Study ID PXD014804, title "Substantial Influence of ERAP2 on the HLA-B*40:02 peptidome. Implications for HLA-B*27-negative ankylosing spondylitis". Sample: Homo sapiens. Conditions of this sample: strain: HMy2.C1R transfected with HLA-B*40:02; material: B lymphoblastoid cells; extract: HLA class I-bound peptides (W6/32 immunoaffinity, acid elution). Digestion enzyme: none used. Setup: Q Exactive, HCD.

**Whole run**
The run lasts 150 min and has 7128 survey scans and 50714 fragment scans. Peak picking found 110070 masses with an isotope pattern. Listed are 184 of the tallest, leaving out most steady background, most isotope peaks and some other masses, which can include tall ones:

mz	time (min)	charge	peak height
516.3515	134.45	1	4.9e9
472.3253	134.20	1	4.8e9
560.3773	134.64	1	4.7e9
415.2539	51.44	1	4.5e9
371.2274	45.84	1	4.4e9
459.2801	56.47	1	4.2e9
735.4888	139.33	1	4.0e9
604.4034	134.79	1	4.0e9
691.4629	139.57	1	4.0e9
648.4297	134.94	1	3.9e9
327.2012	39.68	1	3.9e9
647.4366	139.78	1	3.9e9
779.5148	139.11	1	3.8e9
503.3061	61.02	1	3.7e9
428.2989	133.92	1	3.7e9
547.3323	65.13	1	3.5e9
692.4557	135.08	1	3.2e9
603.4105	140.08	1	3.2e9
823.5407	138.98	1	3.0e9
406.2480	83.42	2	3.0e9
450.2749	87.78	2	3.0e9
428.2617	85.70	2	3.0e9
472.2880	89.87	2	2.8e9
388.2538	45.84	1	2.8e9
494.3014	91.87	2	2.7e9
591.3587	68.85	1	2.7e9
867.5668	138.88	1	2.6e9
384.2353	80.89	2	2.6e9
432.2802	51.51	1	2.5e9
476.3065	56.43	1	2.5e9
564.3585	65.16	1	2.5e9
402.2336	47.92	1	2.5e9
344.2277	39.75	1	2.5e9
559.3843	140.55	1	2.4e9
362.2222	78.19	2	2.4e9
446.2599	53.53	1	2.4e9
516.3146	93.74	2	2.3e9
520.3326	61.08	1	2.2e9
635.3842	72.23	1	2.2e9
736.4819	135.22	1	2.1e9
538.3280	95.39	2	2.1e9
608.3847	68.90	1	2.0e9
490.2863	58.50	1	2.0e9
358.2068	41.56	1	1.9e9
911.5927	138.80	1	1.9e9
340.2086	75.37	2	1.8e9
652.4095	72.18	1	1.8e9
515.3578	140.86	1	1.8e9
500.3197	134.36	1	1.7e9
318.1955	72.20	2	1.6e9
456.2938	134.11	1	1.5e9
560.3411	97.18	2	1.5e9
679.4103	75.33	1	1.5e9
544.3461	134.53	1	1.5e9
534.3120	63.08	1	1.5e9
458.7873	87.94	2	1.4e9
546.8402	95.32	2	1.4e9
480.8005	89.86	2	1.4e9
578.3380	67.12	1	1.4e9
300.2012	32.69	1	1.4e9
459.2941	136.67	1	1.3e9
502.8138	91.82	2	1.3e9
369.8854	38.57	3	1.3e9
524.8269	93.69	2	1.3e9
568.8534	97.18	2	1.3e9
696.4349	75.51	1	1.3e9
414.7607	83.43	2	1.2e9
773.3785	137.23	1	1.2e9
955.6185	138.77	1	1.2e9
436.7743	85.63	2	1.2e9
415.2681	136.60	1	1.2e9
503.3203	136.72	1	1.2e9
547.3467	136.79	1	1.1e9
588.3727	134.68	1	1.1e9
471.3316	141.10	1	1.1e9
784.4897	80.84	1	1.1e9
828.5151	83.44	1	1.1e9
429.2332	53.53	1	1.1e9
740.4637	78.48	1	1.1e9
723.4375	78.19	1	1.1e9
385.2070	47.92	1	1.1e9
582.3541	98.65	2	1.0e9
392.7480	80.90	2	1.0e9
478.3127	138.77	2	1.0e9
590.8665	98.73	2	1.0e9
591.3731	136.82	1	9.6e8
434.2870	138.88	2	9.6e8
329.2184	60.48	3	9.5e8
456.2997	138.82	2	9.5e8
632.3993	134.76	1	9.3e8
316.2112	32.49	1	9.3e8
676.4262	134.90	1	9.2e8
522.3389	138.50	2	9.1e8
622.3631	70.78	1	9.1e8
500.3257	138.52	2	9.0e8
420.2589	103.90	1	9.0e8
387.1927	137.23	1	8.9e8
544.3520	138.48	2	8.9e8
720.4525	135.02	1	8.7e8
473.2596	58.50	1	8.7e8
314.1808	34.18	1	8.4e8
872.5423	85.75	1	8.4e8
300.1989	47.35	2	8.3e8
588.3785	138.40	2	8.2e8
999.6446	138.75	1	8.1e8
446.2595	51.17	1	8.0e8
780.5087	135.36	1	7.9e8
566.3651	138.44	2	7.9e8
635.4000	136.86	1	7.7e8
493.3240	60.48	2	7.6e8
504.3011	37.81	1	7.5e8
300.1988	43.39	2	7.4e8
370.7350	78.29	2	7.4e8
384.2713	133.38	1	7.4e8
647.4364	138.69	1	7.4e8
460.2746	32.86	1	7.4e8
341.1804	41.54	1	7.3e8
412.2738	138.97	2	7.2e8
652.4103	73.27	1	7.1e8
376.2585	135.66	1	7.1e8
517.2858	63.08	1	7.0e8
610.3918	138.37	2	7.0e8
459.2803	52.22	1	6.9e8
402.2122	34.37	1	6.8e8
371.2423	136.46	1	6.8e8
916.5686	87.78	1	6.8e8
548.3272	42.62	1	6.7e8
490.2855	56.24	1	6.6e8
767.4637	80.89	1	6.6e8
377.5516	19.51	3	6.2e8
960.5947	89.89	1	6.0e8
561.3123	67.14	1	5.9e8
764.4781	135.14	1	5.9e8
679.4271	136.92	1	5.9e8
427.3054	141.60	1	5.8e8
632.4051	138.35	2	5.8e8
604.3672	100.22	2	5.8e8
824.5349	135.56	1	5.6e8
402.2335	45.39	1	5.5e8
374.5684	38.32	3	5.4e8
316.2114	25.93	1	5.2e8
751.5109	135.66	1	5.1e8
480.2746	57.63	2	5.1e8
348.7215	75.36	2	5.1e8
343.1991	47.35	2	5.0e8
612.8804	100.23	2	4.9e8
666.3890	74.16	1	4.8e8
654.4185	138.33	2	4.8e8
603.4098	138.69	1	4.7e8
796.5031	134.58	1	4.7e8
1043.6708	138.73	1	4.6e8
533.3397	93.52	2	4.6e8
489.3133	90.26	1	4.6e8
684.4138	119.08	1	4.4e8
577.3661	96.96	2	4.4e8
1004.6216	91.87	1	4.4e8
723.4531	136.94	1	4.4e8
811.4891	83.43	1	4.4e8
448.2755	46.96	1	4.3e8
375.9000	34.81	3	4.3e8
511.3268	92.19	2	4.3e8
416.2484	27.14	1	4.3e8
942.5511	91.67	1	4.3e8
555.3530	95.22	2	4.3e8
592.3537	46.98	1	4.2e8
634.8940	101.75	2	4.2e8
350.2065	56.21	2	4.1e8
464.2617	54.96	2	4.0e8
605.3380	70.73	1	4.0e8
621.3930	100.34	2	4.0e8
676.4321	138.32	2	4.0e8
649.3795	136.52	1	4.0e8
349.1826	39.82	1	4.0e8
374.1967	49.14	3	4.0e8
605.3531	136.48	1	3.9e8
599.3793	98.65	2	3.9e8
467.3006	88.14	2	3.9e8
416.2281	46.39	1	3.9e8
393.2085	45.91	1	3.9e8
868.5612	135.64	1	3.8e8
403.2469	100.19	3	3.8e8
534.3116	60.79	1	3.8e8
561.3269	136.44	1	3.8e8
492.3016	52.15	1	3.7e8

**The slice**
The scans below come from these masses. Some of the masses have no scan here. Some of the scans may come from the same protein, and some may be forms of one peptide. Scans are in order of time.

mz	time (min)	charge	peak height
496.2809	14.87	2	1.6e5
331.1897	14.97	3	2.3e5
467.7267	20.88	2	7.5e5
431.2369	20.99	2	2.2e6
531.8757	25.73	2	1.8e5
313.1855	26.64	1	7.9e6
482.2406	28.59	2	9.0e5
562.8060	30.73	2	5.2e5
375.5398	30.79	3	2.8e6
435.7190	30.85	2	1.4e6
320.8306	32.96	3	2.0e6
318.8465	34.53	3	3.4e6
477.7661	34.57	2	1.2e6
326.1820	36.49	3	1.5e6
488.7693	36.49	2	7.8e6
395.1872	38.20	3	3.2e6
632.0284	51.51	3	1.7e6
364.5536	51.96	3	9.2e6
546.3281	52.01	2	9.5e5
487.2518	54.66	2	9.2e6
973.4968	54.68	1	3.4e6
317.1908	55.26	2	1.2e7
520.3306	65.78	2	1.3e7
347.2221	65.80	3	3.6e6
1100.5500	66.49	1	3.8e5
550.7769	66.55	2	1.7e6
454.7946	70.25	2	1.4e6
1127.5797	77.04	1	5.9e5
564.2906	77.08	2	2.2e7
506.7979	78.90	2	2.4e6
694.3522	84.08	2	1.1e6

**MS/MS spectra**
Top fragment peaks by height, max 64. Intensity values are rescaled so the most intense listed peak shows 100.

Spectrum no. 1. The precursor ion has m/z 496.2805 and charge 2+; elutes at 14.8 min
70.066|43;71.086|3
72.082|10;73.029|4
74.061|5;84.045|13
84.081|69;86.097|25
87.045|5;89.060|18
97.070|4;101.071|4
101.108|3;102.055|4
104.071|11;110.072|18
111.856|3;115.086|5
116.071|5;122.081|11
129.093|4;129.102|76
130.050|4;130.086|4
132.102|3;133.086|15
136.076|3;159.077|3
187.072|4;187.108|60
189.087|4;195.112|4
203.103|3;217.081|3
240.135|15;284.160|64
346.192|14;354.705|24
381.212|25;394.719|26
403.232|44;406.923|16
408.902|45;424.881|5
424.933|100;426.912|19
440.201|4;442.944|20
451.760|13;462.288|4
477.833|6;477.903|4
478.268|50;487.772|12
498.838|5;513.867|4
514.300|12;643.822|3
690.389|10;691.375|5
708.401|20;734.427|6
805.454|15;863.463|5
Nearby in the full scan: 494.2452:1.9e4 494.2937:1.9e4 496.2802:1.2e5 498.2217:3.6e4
Candidate: KEKQPPPPA, 0.99
Identified fragments:
70.066  Imm-P
84.045  Imm-E-H2O
84.081  Imm-K-NH3
101.071  Imm-Q
101.108  a1+
102.055  Imm-E
187.108  y2+
195.112  int. PP
240.135  b2-H2O+
284.160  y3+
346.192  b6-NH3++
354.705  b6++
381.212  y4+
394.719  b7-NH3++
403.232  b7++
451.760  b8++
478.268  y5+
487.772  precursor-NH3++
514.300  b4+
690.389  b6-H2O+
691.375  b6-NH3+
708.401  b6+
734.427  y7+
805.454  b7+
863.463  y8+

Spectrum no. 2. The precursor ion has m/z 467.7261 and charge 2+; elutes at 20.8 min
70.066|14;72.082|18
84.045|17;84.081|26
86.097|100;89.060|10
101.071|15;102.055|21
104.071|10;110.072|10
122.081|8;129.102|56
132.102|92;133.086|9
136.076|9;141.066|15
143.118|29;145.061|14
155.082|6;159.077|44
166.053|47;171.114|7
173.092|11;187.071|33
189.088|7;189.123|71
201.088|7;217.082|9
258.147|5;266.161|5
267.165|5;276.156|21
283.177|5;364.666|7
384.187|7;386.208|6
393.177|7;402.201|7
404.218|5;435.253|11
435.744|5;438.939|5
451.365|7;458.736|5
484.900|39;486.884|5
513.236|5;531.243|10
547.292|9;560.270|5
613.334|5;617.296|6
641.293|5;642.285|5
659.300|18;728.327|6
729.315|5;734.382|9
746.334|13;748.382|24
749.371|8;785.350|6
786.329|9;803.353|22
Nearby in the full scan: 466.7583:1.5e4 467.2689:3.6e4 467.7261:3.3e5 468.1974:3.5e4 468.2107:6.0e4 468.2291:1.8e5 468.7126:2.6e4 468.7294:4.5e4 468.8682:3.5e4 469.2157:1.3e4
Candidate: GEKSEQSGL, 0.99
Identified fragments:
84.045  Imm-E-H2O
84.081  Imm-K-NH3
86.097  Imm-L/I
101.071  Imm-Q
102.055  Imm-E
132.102  y1+
145.061  int. SG
159.077  a2+
171.114  y2-H2O+
187.071  b2+
189.088  int. SE-CO
189.123  y2+
217.082  int. SE
258.147  y3-H2O+
276.156  y3+
364.666  b7-H2O++
384.187  b4-H2O+
386.208  y4-H2O+
393.177  b8-H2O++
402.201  b4+
404.218  y4+
513.236  b5-H2O+
531.243  b5+
641.293  b6-H2O+
659.300  b6+
728.327  b7-H2O+
729.315  b7-NH3+
746.334  b7+
748.382  y7+
785.350  b8-H2O+
786.329  b8-NH3+
803.353  b8+

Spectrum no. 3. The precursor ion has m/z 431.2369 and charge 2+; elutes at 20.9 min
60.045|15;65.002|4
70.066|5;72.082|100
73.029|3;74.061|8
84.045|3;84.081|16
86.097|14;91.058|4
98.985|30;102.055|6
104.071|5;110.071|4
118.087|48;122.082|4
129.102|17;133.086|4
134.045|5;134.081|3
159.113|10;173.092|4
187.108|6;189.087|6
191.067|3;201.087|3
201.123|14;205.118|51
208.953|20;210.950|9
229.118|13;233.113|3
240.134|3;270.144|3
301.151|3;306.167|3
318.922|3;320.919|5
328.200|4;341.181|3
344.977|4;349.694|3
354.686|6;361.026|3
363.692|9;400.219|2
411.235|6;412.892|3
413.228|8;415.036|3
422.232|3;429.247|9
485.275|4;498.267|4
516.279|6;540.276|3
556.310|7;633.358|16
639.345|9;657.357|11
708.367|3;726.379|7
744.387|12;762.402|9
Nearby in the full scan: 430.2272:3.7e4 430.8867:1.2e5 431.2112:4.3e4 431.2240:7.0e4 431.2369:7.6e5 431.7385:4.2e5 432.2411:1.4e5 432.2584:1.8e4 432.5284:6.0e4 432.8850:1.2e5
Candidate: VEKGAATSV, 0.99
Identified fragments:
60.045  Imm-S
72.082  Imm-V
74.061  Imm-T
84.045  Imm-E-H2O
84.081  Imm-K-NH3
102.055  Imm-E
118.087  y1+
173.092  int. AT
187.108  y2-H2O+
189.087  int. TS
201.123  a2+
205.118  y2+
229.118  b2+
270.144  b6-NH3++
301.151  int. GAAT
306.167  y3+
328.200  int. KGAA
363.692  b8-H2O++
422.232  precursor-H2O++
485.275  b5+
556.310  b6+
633.358  y7+
639.345  b7-H2O+
657.357  b7+
726.379  b8-H2O+
744.387  b8+
762.402  y8+

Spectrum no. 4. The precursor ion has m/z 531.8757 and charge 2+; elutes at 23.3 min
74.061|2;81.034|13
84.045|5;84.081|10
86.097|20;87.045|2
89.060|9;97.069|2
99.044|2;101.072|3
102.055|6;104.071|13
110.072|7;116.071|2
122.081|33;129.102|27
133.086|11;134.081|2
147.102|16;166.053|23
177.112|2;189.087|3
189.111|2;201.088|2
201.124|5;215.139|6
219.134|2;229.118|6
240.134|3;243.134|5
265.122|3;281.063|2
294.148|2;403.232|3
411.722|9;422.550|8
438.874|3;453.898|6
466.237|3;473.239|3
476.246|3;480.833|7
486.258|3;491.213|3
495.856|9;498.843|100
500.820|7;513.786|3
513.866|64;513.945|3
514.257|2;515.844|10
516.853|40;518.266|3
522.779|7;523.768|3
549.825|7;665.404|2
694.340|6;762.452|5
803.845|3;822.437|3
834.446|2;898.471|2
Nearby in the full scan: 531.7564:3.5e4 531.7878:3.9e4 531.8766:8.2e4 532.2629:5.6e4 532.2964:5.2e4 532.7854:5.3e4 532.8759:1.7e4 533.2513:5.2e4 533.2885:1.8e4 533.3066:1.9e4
Candidate: no peptide assigned

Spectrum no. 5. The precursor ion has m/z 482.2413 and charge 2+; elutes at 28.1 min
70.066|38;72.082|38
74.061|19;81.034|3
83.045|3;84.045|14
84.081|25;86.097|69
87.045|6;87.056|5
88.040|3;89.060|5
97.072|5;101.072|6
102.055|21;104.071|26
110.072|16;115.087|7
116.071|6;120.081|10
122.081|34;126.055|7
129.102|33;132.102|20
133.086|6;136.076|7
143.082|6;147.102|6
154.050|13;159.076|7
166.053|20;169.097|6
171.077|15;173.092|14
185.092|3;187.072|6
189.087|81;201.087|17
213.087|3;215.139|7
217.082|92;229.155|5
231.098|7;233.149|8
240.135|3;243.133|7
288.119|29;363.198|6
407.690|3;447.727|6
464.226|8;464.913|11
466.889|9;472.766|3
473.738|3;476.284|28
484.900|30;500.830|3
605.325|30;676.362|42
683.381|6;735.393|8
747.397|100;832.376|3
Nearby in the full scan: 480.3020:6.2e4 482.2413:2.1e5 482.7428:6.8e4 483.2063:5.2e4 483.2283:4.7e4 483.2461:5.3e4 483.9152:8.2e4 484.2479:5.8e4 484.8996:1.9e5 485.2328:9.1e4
Candidate: SEAAELRST, 0.99
Identified fragments:
74.061  Imm-T
84.045  Imm-E-H2O
86.097  Imm-L/I
102.055  y1-H2O+
115.087  int. AA-CO
143.082  int. AA
173.092  int. EA-CO
189.087  a2+
201.087  int. EA
215.139  int. EL-CO
217.082  b2+
243.133  int. EL
288.119  b3+
363.198  y3+
476.284  y4+
605.325  y5+
676.362  y6+
747.397  y7+

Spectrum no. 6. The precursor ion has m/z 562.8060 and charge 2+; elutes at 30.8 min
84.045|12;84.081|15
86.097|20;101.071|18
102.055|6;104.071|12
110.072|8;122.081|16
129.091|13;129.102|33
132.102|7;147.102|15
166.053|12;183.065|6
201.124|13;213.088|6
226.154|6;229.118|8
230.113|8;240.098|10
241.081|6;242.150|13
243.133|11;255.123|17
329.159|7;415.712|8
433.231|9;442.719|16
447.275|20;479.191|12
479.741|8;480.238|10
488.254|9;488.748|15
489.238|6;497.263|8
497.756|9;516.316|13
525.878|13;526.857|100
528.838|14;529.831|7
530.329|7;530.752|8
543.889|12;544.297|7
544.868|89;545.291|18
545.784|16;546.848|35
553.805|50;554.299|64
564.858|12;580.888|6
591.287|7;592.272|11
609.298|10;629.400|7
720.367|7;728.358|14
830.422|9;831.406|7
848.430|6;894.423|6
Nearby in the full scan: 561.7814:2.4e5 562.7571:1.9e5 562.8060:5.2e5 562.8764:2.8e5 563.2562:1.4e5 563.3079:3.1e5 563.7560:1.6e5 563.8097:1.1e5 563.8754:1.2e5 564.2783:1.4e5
Candidate: QETHLKQQL, 0.99
Identified fragments:
84.045  Imm-E-H2O
84.081  Imm-K-NH3
86.097  Imm-L/I
101.071  a1+
102.055  Imm-E
110.072  Imm-H
132.102  y1+
230.113  a2+
240.098  b2-H2O+
241.081  b2-NH3+
242.150  y2-H2O+
243.133  y2-NH3+
433.231  b7++
479.191  b4-NH3+
488.254  b8-H2O++
488.748  b8-NH3++
497.263  b8++
516.316  y4+
553.805  precursor-H2O++
554.299  precursor-NH3++
591.287  b5-H2O+
592.272  b5-NH3+
609.298  b5+
629.400  y5+
720.367  b6-NH3+
848.430  b7-NH3+

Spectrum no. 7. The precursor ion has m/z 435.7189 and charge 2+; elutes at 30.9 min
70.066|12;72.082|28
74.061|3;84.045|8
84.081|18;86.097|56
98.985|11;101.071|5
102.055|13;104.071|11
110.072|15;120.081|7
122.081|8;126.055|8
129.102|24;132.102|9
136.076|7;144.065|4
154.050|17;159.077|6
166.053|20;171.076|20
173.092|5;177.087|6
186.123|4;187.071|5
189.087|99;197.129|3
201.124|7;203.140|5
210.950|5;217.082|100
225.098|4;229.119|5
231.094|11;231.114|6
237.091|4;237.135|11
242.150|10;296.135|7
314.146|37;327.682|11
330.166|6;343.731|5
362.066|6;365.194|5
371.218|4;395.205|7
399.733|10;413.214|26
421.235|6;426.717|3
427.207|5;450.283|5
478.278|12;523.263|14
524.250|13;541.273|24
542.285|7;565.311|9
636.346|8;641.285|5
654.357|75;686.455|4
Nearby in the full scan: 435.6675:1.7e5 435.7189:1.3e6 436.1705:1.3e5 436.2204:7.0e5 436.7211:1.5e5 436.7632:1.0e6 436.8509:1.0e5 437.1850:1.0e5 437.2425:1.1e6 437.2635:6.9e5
Candidate: SELQVHSA, 0.99
Identified fragments:
72.082  Imm-V
84.045  Imm-E-H2O
86.097  Imm-L/I
101.071  Imm-Q
102.055  Imm-E
110.072  Imm-H
159.077  y2-H2O+
177.087  y2+
189.087  a2+
217.082  b2+
225.098  int. HS
237.135  int. VH
242.150  int. LQ
296.135  y3-H2O+
314.146  y3+
327.682  y6++
330.166  b3+
365.194  int. QVH
395.205  y4-H2O+
413.214  y4+
426.717  precursor-H2O++
427.207  precursor-NH3++
478.278  int. LQVH
523.263  y5-H2O+
524.250  y5-NH3+
541.273  y5+
636.346  y6-H2O+
654.357  y6+

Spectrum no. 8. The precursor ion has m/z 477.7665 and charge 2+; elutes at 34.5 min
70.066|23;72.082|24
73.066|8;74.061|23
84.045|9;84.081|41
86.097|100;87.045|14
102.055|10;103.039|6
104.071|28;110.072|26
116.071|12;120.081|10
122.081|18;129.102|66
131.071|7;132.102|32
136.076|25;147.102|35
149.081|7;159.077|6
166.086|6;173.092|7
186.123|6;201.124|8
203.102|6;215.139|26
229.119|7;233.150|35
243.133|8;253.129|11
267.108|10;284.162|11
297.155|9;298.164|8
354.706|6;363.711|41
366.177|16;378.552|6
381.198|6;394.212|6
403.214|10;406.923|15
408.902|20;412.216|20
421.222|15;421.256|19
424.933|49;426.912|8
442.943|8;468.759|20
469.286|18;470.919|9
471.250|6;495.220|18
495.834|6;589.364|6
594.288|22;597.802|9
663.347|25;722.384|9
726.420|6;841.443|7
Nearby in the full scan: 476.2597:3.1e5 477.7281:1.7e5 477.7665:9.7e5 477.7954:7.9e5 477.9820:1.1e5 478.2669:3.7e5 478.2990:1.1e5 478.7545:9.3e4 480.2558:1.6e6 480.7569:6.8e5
Candidate: LDHEVKTL, 0.99
Identified fragments:
72.082  Imm-V
74.061  Imm-T
84.045  Imm-E-H2O
84.081  Imm-K-NH3
86.097  Imm-L/I
102.055  Imm-E
110.072  Imm-H
132.102  y1+
201.124  a2+
215.139  y2-H2O+
229.119  b2+
233.150  y2+
267.108  int. HE
354.706  y6-H2O++
363.711  y6++
366.177  b3+
403.214  b7-H2O++
412.216  b7++
421.222  y7++
468.759  precursor-H2O++
495.220  b4+
594.288  b5+
722.384  b6+
726.420  y6+
841.443  y7+

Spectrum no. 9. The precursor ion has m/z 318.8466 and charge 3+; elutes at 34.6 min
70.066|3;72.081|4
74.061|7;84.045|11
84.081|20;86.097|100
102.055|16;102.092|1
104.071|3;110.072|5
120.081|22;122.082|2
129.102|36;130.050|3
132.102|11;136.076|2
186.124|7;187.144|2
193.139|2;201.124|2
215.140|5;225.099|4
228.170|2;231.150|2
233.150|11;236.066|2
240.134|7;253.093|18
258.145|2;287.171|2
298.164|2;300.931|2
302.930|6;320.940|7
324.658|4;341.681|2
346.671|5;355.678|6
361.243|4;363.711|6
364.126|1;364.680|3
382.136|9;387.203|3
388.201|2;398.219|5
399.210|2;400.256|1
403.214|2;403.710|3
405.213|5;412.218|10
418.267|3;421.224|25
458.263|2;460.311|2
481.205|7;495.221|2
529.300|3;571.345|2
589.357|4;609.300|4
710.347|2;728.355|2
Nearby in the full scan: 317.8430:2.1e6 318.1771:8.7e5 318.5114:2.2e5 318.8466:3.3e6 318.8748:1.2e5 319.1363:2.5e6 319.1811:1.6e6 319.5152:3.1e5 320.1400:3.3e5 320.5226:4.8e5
The same neutral mass as scan 8, at another charge and at about the same time. Shared peaks include scan 8's b4+, b7++, y1+, y2+, y6++ and y7++.
Candidate: LDHEVKTL, 0.99
Identified fragments:
72.081  Imm-V
74.061  Imm-T
84.045  Imm-E-H2O
84.081  Imm-K-NH3
86.097  Imm-L/I
102.055  Imm-E
110.072  Imm-H
132.102  y1+
201.124  a2+
215.140  y2-H2O+
225.099  int. DH-CO
228.170  int. VK
233.150  y2+
253.093  int. DH
361.243  y3+
363.711  y6++
364.126  int. DHE-H2O
382.136  int. DHE
403.214  b7-H2O++
403.710  b7-NH3++
412.218  b7++
421.224  y7++
458.263  int. EVKT
460.311  y4+
481.205  int. DHEV
495.221  b4+
571.345  y5-H2O+
589.357  y5+

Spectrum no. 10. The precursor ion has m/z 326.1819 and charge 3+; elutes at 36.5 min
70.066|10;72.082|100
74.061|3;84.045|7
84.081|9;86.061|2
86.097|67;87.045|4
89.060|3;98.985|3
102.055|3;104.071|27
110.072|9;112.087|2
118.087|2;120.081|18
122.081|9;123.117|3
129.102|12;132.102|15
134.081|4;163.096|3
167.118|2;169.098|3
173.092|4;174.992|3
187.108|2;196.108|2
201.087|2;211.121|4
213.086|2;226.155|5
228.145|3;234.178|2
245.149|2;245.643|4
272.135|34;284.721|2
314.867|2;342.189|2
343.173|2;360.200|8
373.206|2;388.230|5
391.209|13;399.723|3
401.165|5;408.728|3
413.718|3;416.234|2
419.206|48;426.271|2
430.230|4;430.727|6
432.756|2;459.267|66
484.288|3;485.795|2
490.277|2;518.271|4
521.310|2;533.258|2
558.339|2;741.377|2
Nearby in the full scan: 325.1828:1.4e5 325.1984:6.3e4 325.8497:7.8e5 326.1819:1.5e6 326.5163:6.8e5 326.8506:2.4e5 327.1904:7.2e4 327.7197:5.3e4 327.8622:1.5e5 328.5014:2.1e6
Candidate: RDFVARNV, 0.99
Identified fragments:
72.082  Imm-V
112.087  Imm-R-NH3
118.087  y1+
120.081  Imm-F
228.145  int. AR
272.135  b2+
342.189  int. ARN
373.206  b6++
388.230  y3+
391.209  a3+
419.206  b3+
430.230  b7++
459.267  y4+
490.277  a4+
518.271  b4+
558.339  y5+

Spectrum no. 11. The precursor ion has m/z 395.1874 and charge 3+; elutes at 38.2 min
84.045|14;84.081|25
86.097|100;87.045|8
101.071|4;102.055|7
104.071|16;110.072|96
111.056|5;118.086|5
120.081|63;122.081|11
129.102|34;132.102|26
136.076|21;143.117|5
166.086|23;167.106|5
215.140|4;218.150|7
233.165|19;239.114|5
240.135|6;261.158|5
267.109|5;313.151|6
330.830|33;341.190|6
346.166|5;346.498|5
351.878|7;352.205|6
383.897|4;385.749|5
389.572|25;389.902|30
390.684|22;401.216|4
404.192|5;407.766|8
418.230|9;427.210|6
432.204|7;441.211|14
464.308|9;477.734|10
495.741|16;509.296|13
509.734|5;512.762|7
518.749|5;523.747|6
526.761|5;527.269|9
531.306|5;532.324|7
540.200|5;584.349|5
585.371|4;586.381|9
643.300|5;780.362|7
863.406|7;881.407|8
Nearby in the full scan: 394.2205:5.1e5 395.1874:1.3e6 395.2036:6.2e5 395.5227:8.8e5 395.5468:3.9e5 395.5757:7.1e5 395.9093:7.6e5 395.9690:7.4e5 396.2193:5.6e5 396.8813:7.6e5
Candidate: HERLEDTHF, 0.99
Identified fragments:
84.045  Imm-E-H2O
86.097  Imm-L/I
102.055  Imm-E
110.072  Imm-H
120.081  Imm-F
166.086  y1+
239.114  a2+
267.109  b2+
390.684  b6++
404.192  y3+
432.204  b7-H2O++
441.211  b7++
509.734  b8++
523.747  y8++
780.362  b6+
863.406  b7-H2O+
881.407  b7+

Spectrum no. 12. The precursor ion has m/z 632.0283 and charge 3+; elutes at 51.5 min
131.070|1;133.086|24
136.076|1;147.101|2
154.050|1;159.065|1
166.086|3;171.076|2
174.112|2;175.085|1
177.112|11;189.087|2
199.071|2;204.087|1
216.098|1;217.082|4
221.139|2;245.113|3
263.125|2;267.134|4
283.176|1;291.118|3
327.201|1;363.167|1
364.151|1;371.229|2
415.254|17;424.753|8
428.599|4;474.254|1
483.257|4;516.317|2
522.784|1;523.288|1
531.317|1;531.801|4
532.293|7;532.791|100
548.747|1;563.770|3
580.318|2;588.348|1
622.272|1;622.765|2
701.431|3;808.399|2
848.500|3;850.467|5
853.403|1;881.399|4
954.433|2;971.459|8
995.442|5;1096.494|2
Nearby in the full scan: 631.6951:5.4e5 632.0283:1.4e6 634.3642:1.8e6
Candidate: unknown

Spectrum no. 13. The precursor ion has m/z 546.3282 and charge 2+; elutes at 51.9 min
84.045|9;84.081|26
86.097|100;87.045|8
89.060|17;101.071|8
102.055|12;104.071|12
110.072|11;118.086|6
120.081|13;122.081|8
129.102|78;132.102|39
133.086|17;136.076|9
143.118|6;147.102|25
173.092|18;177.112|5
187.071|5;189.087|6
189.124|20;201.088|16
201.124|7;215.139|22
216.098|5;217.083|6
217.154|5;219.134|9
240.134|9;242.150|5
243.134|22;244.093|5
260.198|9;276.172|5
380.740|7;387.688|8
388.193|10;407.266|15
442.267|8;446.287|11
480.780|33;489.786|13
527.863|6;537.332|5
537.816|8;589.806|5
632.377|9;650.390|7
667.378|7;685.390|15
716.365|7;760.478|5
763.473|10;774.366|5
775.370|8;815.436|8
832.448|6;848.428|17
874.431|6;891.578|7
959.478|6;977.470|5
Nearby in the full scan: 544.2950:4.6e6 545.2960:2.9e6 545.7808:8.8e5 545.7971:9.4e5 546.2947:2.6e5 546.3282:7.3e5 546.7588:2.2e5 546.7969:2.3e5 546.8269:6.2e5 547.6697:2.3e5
Candidate: AEKLKDFKI, 0.99
Identified fragments:
84.045  Imm-E-H2O
84.081  Imm-K-NH3
86.097  Imm-L/I
102.055  Imm-E
120.081  Imm-F
132.102  y1+
173.092  a2+
201.088  b2+
260.198  y2+
276.172  int. FK
407.266  y3+
442.267  b4+
446.287  y7++
480.780  b8++
537.816  precursor-NH3++
632.377  y5-H2O+
650.390  y5+
667.378  b6-H2O+
685.390  b6+
763.473  y6+
815.436  b7-NH3+

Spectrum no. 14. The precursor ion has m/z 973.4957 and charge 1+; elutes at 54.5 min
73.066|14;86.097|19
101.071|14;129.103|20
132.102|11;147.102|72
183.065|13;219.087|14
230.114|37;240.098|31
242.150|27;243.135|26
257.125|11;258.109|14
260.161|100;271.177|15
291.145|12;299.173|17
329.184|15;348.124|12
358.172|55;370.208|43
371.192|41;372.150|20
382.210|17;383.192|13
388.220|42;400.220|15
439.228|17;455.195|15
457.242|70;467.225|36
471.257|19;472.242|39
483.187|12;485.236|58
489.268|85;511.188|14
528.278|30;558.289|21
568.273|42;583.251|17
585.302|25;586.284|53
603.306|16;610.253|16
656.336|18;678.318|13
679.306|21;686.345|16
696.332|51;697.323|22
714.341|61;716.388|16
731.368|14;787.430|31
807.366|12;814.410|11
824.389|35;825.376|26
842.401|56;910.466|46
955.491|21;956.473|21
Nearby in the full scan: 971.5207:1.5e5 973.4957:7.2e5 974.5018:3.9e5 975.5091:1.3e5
Candidate: GEAGGITQQI, 0.99
Identified fragments:
86.097  Imm-L/I
101.071  Imm-Q
132.102  y1+
230.114  a3+
242.150  y2-H2O+
257.125  int. QQ
258.109  b3+
260.161  y2+
299.173  int. AGGI
329.184  int. GGIT
358.172  int. TQQ
370.208  y3-H2O+
372.150  b5+
388.220  y3+
400.220  int. GITQ
457.242  a6+
467.225  b6-H2O+
471.257  y4-H2O+
485.236  b6+
489.268  y4+
558.289  a7+
568.273  b7-H2O+
586.284  b7+
686.345  a8+
696.332  b8-H2O+
714.341  b8+
716.388  y7+
787.430  y8+
814.410  a9+
824.389  b9-H2O+
825.376  b9-NH3+
842.401  b9+
955.491  precursor-H2O+
956.473  precursor-NH3+

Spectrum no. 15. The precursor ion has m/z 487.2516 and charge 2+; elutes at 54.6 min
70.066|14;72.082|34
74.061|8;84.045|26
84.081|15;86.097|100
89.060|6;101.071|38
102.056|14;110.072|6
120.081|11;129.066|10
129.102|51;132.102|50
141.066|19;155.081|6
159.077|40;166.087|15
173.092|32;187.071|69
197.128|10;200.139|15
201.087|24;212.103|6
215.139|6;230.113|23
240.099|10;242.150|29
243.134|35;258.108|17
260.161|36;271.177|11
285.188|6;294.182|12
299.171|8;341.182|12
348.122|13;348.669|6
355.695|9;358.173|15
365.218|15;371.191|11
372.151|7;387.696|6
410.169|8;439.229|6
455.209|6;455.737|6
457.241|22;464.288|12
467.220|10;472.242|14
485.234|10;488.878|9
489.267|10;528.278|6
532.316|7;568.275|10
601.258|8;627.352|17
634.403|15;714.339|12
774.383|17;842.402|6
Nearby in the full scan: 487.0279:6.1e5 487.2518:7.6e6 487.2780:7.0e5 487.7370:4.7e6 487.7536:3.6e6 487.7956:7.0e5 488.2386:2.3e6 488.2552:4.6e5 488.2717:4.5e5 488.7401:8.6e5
Same neutral mass as scan 14, in a different charge state and at about the same time. Recurring here: that scan's b3+, b5+, b6+, b8+, b9+, y1+, y2+ and y4+.
Candidate: GEAGGITQQI, 0.99
Identified fragments:
74.061  Imm-T
84.045  Imm-E-H2O
86.097  Imm-L/I
101.071  Imm-Q
102.056  Imm-E
129.066  int. AG
132.102  y1+
159.077  a2+
187.071  b2+
197.128  int. IT-H2O
215.139  int. IT
230.113  a3+
240.099  b3-H2O+
242.150  y2-H2O+
243.134  y2-NH3+
258.108  b3+
260.161  y2+
299.171  int. AGGI
358.173  int. TQQ
371.191  y3-NH3+
372.151  b5+
457.241  a6+
467.220  b6-H2O+
472.242  y4-NH3+
485.234  b6+
489.267  y4+
568.275  b7-H2O+
714.339  b8+
842.402  b9+
Likely interfering peptide: AEM[Oxidation]YVAKF, charge 2, m/z 487.74; its peaks: y1+ 166.087, b2+ 201.087, y2+ 294.182, b3+ 348.122, y3+ 365.218, y4+ 464.288, y5+ 627.352, y6+ 774.383

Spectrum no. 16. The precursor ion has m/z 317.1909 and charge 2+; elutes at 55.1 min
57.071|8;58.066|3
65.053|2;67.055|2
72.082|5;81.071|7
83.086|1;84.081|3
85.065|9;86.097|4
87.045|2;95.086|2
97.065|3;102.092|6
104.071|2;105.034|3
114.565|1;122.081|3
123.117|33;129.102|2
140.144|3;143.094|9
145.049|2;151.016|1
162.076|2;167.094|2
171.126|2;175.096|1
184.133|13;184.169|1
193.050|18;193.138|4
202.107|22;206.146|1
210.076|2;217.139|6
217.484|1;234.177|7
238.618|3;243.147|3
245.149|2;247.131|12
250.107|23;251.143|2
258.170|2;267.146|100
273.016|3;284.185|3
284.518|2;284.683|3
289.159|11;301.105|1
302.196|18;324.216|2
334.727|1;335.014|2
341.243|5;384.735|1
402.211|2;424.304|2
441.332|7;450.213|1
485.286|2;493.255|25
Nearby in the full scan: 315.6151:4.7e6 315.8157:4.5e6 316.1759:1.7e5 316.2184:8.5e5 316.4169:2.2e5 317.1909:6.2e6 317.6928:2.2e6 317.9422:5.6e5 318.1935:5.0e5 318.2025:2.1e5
Candidate: no confident match

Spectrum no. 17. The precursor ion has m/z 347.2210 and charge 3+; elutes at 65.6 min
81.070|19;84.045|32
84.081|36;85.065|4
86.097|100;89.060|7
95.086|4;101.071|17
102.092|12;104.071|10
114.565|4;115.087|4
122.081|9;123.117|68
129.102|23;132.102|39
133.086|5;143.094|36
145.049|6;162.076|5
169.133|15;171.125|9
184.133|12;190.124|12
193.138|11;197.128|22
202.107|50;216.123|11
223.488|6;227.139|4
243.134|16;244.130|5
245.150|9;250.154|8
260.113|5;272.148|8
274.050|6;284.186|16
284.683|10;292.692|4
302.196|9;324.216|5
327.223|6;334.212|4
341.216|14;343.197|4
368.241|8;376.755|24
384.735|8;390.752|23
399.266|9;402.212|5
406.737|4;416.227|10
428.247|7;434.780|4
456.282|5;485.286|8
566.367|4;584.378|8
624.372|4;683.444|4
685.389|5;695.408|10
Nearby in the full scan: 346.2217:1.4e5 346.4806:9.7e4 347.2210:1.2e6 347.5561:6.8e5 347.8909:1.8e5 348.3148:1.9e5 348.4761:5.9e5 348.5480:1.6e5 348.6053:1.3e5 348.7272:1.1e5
Candidate: KDVKLPVQL, 0.99
Identified fragments:
84.045  Imm-Q-NH3
84.081  Imm-K-NH3
86.097  Imm-L/I
101.071  Imm-Q
132.102  y1+
243.134  y2-NH3+
244.130  b2+
292.692  b5++
341.216  b6++
343.197  b3+
390.752  b7++
456.282  y4+
566.367  b5-H2O+
584.378  b5+

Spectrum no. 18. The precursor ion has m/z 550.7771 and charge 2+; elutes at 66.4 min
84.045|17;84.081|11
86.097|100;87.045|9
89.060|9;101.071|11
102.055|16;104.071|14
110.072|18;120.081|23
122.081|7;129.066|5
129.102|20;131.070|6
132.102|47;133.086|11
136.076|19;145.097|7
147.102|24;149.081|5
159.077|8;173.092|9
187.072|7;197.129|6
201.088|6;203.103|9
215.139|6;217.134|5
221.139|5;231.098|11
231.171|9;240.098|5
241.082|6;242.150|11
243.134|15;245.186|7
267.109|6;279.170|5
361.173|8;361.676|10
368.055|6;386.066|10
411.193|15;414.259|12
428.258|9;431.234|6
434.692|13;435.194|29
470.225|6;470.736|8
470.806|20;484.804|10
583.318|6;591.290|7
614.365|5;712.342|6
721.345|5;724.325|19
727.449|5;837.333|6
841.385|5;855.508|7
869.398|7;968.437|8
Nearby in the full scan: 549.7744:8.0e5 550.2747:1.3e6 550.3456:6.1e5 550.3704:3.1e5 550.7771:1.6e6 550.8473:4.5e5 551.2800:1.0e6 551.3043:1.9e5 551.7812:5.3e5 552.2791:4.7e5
Candidate: [Gln->pyro-Glu]-QEKTIEEQL, 0.99
Identified fragments:
84.045  a1+
84.081  Imm-K-NH3
86.097  Imm-L/I
101.071  Imm-Q
102.055  Imm-E
132.102  y1+
241.082  b2+
242.150  y2-H2O+
243.134  y2-NH3+
470.225  b4+
583.318  b5+
712.342  b6+
841.385  b7+

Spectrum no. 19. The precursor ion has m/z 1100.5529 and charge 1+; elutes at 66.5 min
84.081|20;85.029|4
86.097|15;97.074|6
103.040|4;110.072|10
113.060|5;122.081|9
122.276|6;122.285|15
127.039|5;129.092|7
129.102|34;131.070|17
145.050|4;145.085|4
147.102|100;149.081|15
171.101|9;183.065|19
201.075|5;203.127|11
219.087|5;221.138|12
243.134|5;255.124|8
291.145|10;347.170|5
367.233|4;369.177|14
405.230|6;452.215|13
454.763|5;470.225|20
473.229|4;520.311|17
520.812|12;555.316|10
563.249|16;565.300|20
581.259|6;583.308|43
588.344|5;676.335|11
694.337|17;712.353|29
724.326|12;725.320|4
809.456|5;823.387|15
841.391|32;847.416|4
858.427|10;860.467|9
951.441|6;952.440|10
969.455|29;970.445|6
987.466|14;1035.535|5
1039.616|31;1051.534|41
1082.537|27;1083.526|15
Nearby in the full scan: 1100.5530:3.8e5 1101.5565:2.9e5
Same neutral mass as scan 18, in a different charge state and at about the same time. Shared peaks include that scan's b4+, b5+, b6+ and b7+.
Candidate: [Gln->pyro-Glu]-QEKTIEEQL, 0.99
Identified fragments:
84.081  Imm-K-NH3
86.097  Imm-L/I
369.177  b3+
452.215  b4-H2O+
470.225  b4+
555.316  a5+
565.300  b5-H2O+
583.308  b5+
694.337  b6-H2O+
712.353  b6+
823.387  b7-H2O+
841.391  b7+
860.467  y7+
951.441  b8-H2O+
969.455  b8+
1082.537  precursor-H2O+
1083.526  precursor-NH3+

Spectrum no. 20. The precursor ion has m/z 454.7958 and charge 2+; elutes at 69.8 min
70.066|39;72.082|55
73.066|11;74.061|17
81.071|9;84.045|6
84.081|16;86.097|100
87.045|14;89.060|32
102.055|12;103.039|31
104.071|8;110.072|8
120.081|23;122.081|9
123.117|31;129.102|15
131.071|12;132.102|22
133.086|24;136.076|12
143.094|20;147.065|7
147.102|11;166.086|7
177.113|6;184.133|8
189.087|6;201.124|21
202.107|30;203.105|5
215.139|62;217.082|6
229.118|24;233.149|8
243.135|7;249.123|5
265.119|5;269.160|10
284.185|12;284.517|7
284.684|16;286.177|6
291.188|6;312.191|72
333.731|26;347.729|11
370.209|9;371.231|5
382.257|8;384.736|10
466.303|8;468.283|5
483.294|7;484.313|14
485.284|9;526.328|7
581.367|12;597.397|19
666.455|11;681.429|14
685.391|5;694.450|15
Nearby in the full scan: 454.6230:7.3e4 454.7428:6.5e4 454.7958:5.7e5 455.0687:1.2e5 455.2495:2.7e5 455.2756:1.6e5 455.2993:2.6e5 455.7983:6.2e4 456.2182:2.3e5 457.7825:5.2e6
Candidate: LEKLLPPV, 0.95
Identified fragments:
70.066  Imm-P
72.082  Imm-V
84.045  Imm-E-H2O
84.081  Imm-K-NH3
86.097  Imm-L/I
102.055  Imm-E
215.139  y2+
243.135  b2+
312.191  y3+
333.731  y6++
347.729  b6++
371.231  b3+
466.303  b4-H2O+
484.313  b4+
597.397  b5+
666.455  y6+
694.450  b6+

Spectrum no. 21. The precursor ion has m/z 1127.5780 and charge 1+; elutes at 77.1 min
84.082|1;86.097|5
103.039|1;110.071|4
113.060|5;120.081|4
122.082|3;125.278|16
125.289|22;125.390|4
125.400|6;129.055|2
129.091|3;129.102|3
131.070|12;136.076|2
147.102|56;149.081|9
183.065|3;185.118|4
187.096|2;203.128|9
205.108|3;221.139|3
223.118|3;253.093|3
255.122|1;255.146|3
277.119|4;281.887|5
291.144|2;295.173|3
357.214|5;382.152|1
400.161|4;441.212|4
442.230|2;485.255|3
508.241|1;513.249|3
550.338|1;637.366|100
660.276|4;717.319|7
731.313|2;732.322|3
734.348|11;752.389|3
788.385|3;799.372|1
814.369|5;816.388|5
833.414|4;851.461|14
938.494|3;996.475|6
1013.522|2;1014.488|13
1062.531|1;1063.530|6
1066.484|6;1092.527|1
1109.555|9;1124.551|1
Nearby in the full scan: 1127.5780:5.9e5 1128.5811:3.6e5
Candidate: FEVDSRVYL, 0.99
Identified fragments:
86.097  Imm-L/I
120.081  Imm-F
136.076  Imm-Y
277.119  b2+
550.338  y4+
637.366  y5+
717.319  b6-NH3+
734.348  b6+
752.389  y6+
816.388  b7-NH3+
833.414  b7+
851.461  y7+
996.475  b8+
1109.555  precursor-H2O+

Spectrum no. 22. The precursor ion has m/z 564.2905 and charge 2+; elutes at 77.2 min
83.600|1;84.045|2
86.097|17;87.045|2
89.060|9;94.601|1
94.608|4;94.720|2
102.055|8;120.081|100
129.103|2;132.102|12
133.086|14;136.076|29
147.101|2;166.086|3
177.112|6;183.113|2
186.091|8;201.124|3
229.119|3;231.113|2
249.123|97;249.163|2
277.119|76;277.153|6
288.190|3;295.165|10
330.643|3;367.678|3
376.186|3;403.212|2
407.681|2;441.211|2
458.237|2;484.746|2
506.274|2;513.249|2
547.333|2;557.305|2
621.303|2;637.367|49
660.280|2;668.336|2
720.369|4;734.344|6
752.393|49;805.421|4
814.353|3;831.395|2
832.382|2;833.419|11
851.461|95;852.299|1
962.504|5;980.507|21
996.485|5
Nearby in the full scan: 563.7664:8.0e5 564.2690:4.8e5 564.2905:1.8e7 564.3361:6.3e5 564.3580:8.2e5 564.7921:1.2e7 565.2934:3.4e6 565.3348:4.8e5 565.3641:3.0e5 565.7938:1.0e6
Same neutral mass as scan 21, in a different charge state and at about the same time. The peaks in common include that scan's b2+, b6+, b7+, b8+, y5+, y6+ and y7+.
Candidate: FEVDSRVYL, 0.99
Identified fragments:
84.045  Imm-E-H2O
86.097  Imm-L/I
102.055  Imm-E
120.081  Imm-F
132.102  y1+
136.076  Imm-Y
201.124  int. EV-CO
229.119  int. EV
249.123  a2+
277.119  b2+
277.153  y2-H2O+
295.165  y2+
367.678  b6++
376.186  b3+
458.237  int. VDSR
506.274  int. SRVY
637.367  y5+
734.344  b6+
752.393  y6+
805.421  a7+
833.419  b7+
851.461  y7+
962.504  y8-H2O+
980.507  y8+
996.485  b8+

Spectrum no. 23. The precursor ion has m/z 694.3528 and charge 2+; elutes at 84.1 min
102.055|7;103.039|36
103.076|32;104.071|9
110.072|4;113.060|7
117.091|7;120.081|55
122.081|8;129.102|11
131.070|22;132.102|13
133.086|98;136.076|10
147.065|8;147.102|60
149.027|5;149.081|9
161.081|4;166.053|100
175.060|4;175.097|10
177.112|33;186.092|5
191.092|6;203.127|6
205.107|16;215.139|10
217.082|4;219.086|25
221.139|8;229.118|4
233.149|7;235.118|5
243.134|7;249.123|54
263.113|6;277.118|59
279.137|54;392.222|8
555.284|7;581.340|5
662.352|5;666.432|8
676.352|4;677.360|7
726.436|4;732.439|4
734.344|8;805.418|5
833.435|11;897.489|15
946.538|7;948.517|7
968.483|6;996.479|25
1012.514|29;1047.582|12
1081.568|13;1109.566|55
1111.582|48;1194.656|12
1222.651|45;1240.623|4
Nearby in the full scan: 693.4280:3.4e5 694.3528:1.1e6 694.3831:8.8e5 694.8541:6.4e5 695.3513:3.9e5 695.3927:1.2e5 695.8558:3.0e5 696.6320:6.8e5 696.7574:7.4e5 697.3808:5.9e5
Against scan 21, the neutral mass is about 260.12 Da heavier. The peaks in common include that scan's b2+, b6+ and b8+. Shifted by that mass: scan 21's y5+ to 897.489 (y7+ here), y6+ to 1012.514 (y8+ here), y7+ to 1111.582 (y9+ here).
Candidate: FEVDSRVYLLM[Oxidation], 0.99
Identified fragments:
102.055  Imm-E
120.081  Imm-F
136.076  Imm-Y
166.053  y1+
215.139  y2-CH4SO+
229.118  int. EV
249.123  a2+
277.118  b2+
279.137  y2+
392.222  y3+
555.284  y4+
662.352  precursor-CH4SO++
734.344  b6+
897.489  y7+
948.517  y8-CH4SO+
968.483  a8+
996.479  b8+
1012.514  y8+
1047.582  y9-CH4SO+
1081.568  a9+
1109.566  b9+
1111.582  y9+
1194.656  a10+
1222.651  b10+
1240.623  y10+

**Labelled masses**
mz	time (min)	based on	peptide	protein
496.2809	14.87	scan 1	KEKQPPPPA	IRF2BP2
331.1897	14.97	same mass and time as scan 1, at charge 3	KEKQPPPPA	IRF2BP2
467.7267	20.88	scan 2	GEKSEQSGL	HPS3
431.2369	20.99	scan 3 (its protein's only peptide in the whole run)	VEKGAATSV	CMAS (rests on one peptide)
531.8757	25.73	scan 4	unknown	-
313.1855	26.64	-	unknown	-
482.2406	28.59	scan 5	SEAAELRST	PALM2AKAP2
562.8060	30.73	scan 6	QETHLKQQL	TXLNA
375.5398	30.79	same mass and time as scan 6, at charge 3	QETHLKQQL	TXLNA
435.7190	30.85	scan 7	SELQVHSA	CEP85
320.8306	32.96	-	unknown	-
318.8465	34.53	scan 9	LDHEVKTL	BLOC1S1
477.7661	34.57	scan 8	LDHEVKTL	BLOC1S1
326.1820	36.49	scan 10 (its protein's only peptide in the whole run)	RDFVARNV	PEG10 (rests on one peptide)
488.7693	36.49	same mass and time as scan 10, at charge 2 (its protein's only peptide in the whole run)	RDFVARNV	PEG10 (rests on one peptide)
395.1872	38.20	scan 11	HERLEDTHF	IRF2BP2 (or a close relative)
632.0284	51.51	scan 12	unknown	-
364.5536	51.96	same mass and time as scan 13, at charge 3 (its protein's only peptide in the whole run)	AEKLKDFKI	API5 (rests on one peptide)
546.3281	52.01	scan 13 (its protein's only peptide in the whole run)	AEKLKDFKI	API5 (rests on one peptide)
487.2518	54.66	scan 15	GEAGGITQQI	EIF5B
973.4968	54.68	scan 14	GEAGGITQQI	EIF5B
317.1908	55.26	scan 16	unknown	-
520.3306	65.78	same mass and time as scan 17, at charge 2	KDVKLPVQL	STOM
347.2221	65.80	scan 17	KDVKLPVQL	STOM
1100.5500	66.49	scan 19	[Gln->pyro-Glu]-QEKTIEEQL	PALM2AKAP2
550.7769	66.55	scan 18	[Gln->pyro-Glu]-QEKTIEEQL	PALM2AKAP2
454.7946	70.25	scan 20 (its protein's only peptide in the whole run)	LEKLLPPV	LYPLA2 (rests on one peptide)
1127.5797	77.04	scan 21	FEVDSRVYL	POLR2H
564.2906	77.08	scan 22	FEVDSRVYL	POLR2H
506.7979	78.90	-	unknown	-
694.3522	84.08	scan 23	FEVDSRVYLLM[Oxidation]	POLR2H

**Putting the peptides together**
- Scans 1 and 11: 2 peptides of Interferon regulatory factor 2-binding protein 2 (IRF2BP2, Q7Z5L9). These scans cover residues 257-265 and 510-518 of its 587 residues. 1 of the peptides could also come from a close relative.
- Scans 5, 18 and 19: 2 peptides of PALM2-AKAP2 fusion protein (PALM2AKAP2, Q9Y2D5). These scans cover residues 477-485 and 916-924 of its 1103 residues.
- Scans 21, 22 and 23: 2 peptides of DNA-directed RNA polymerases I, II, and III subunit RPABC3 (POLR2H, P52434). These scans cover residues 135-145 of its 150 residues.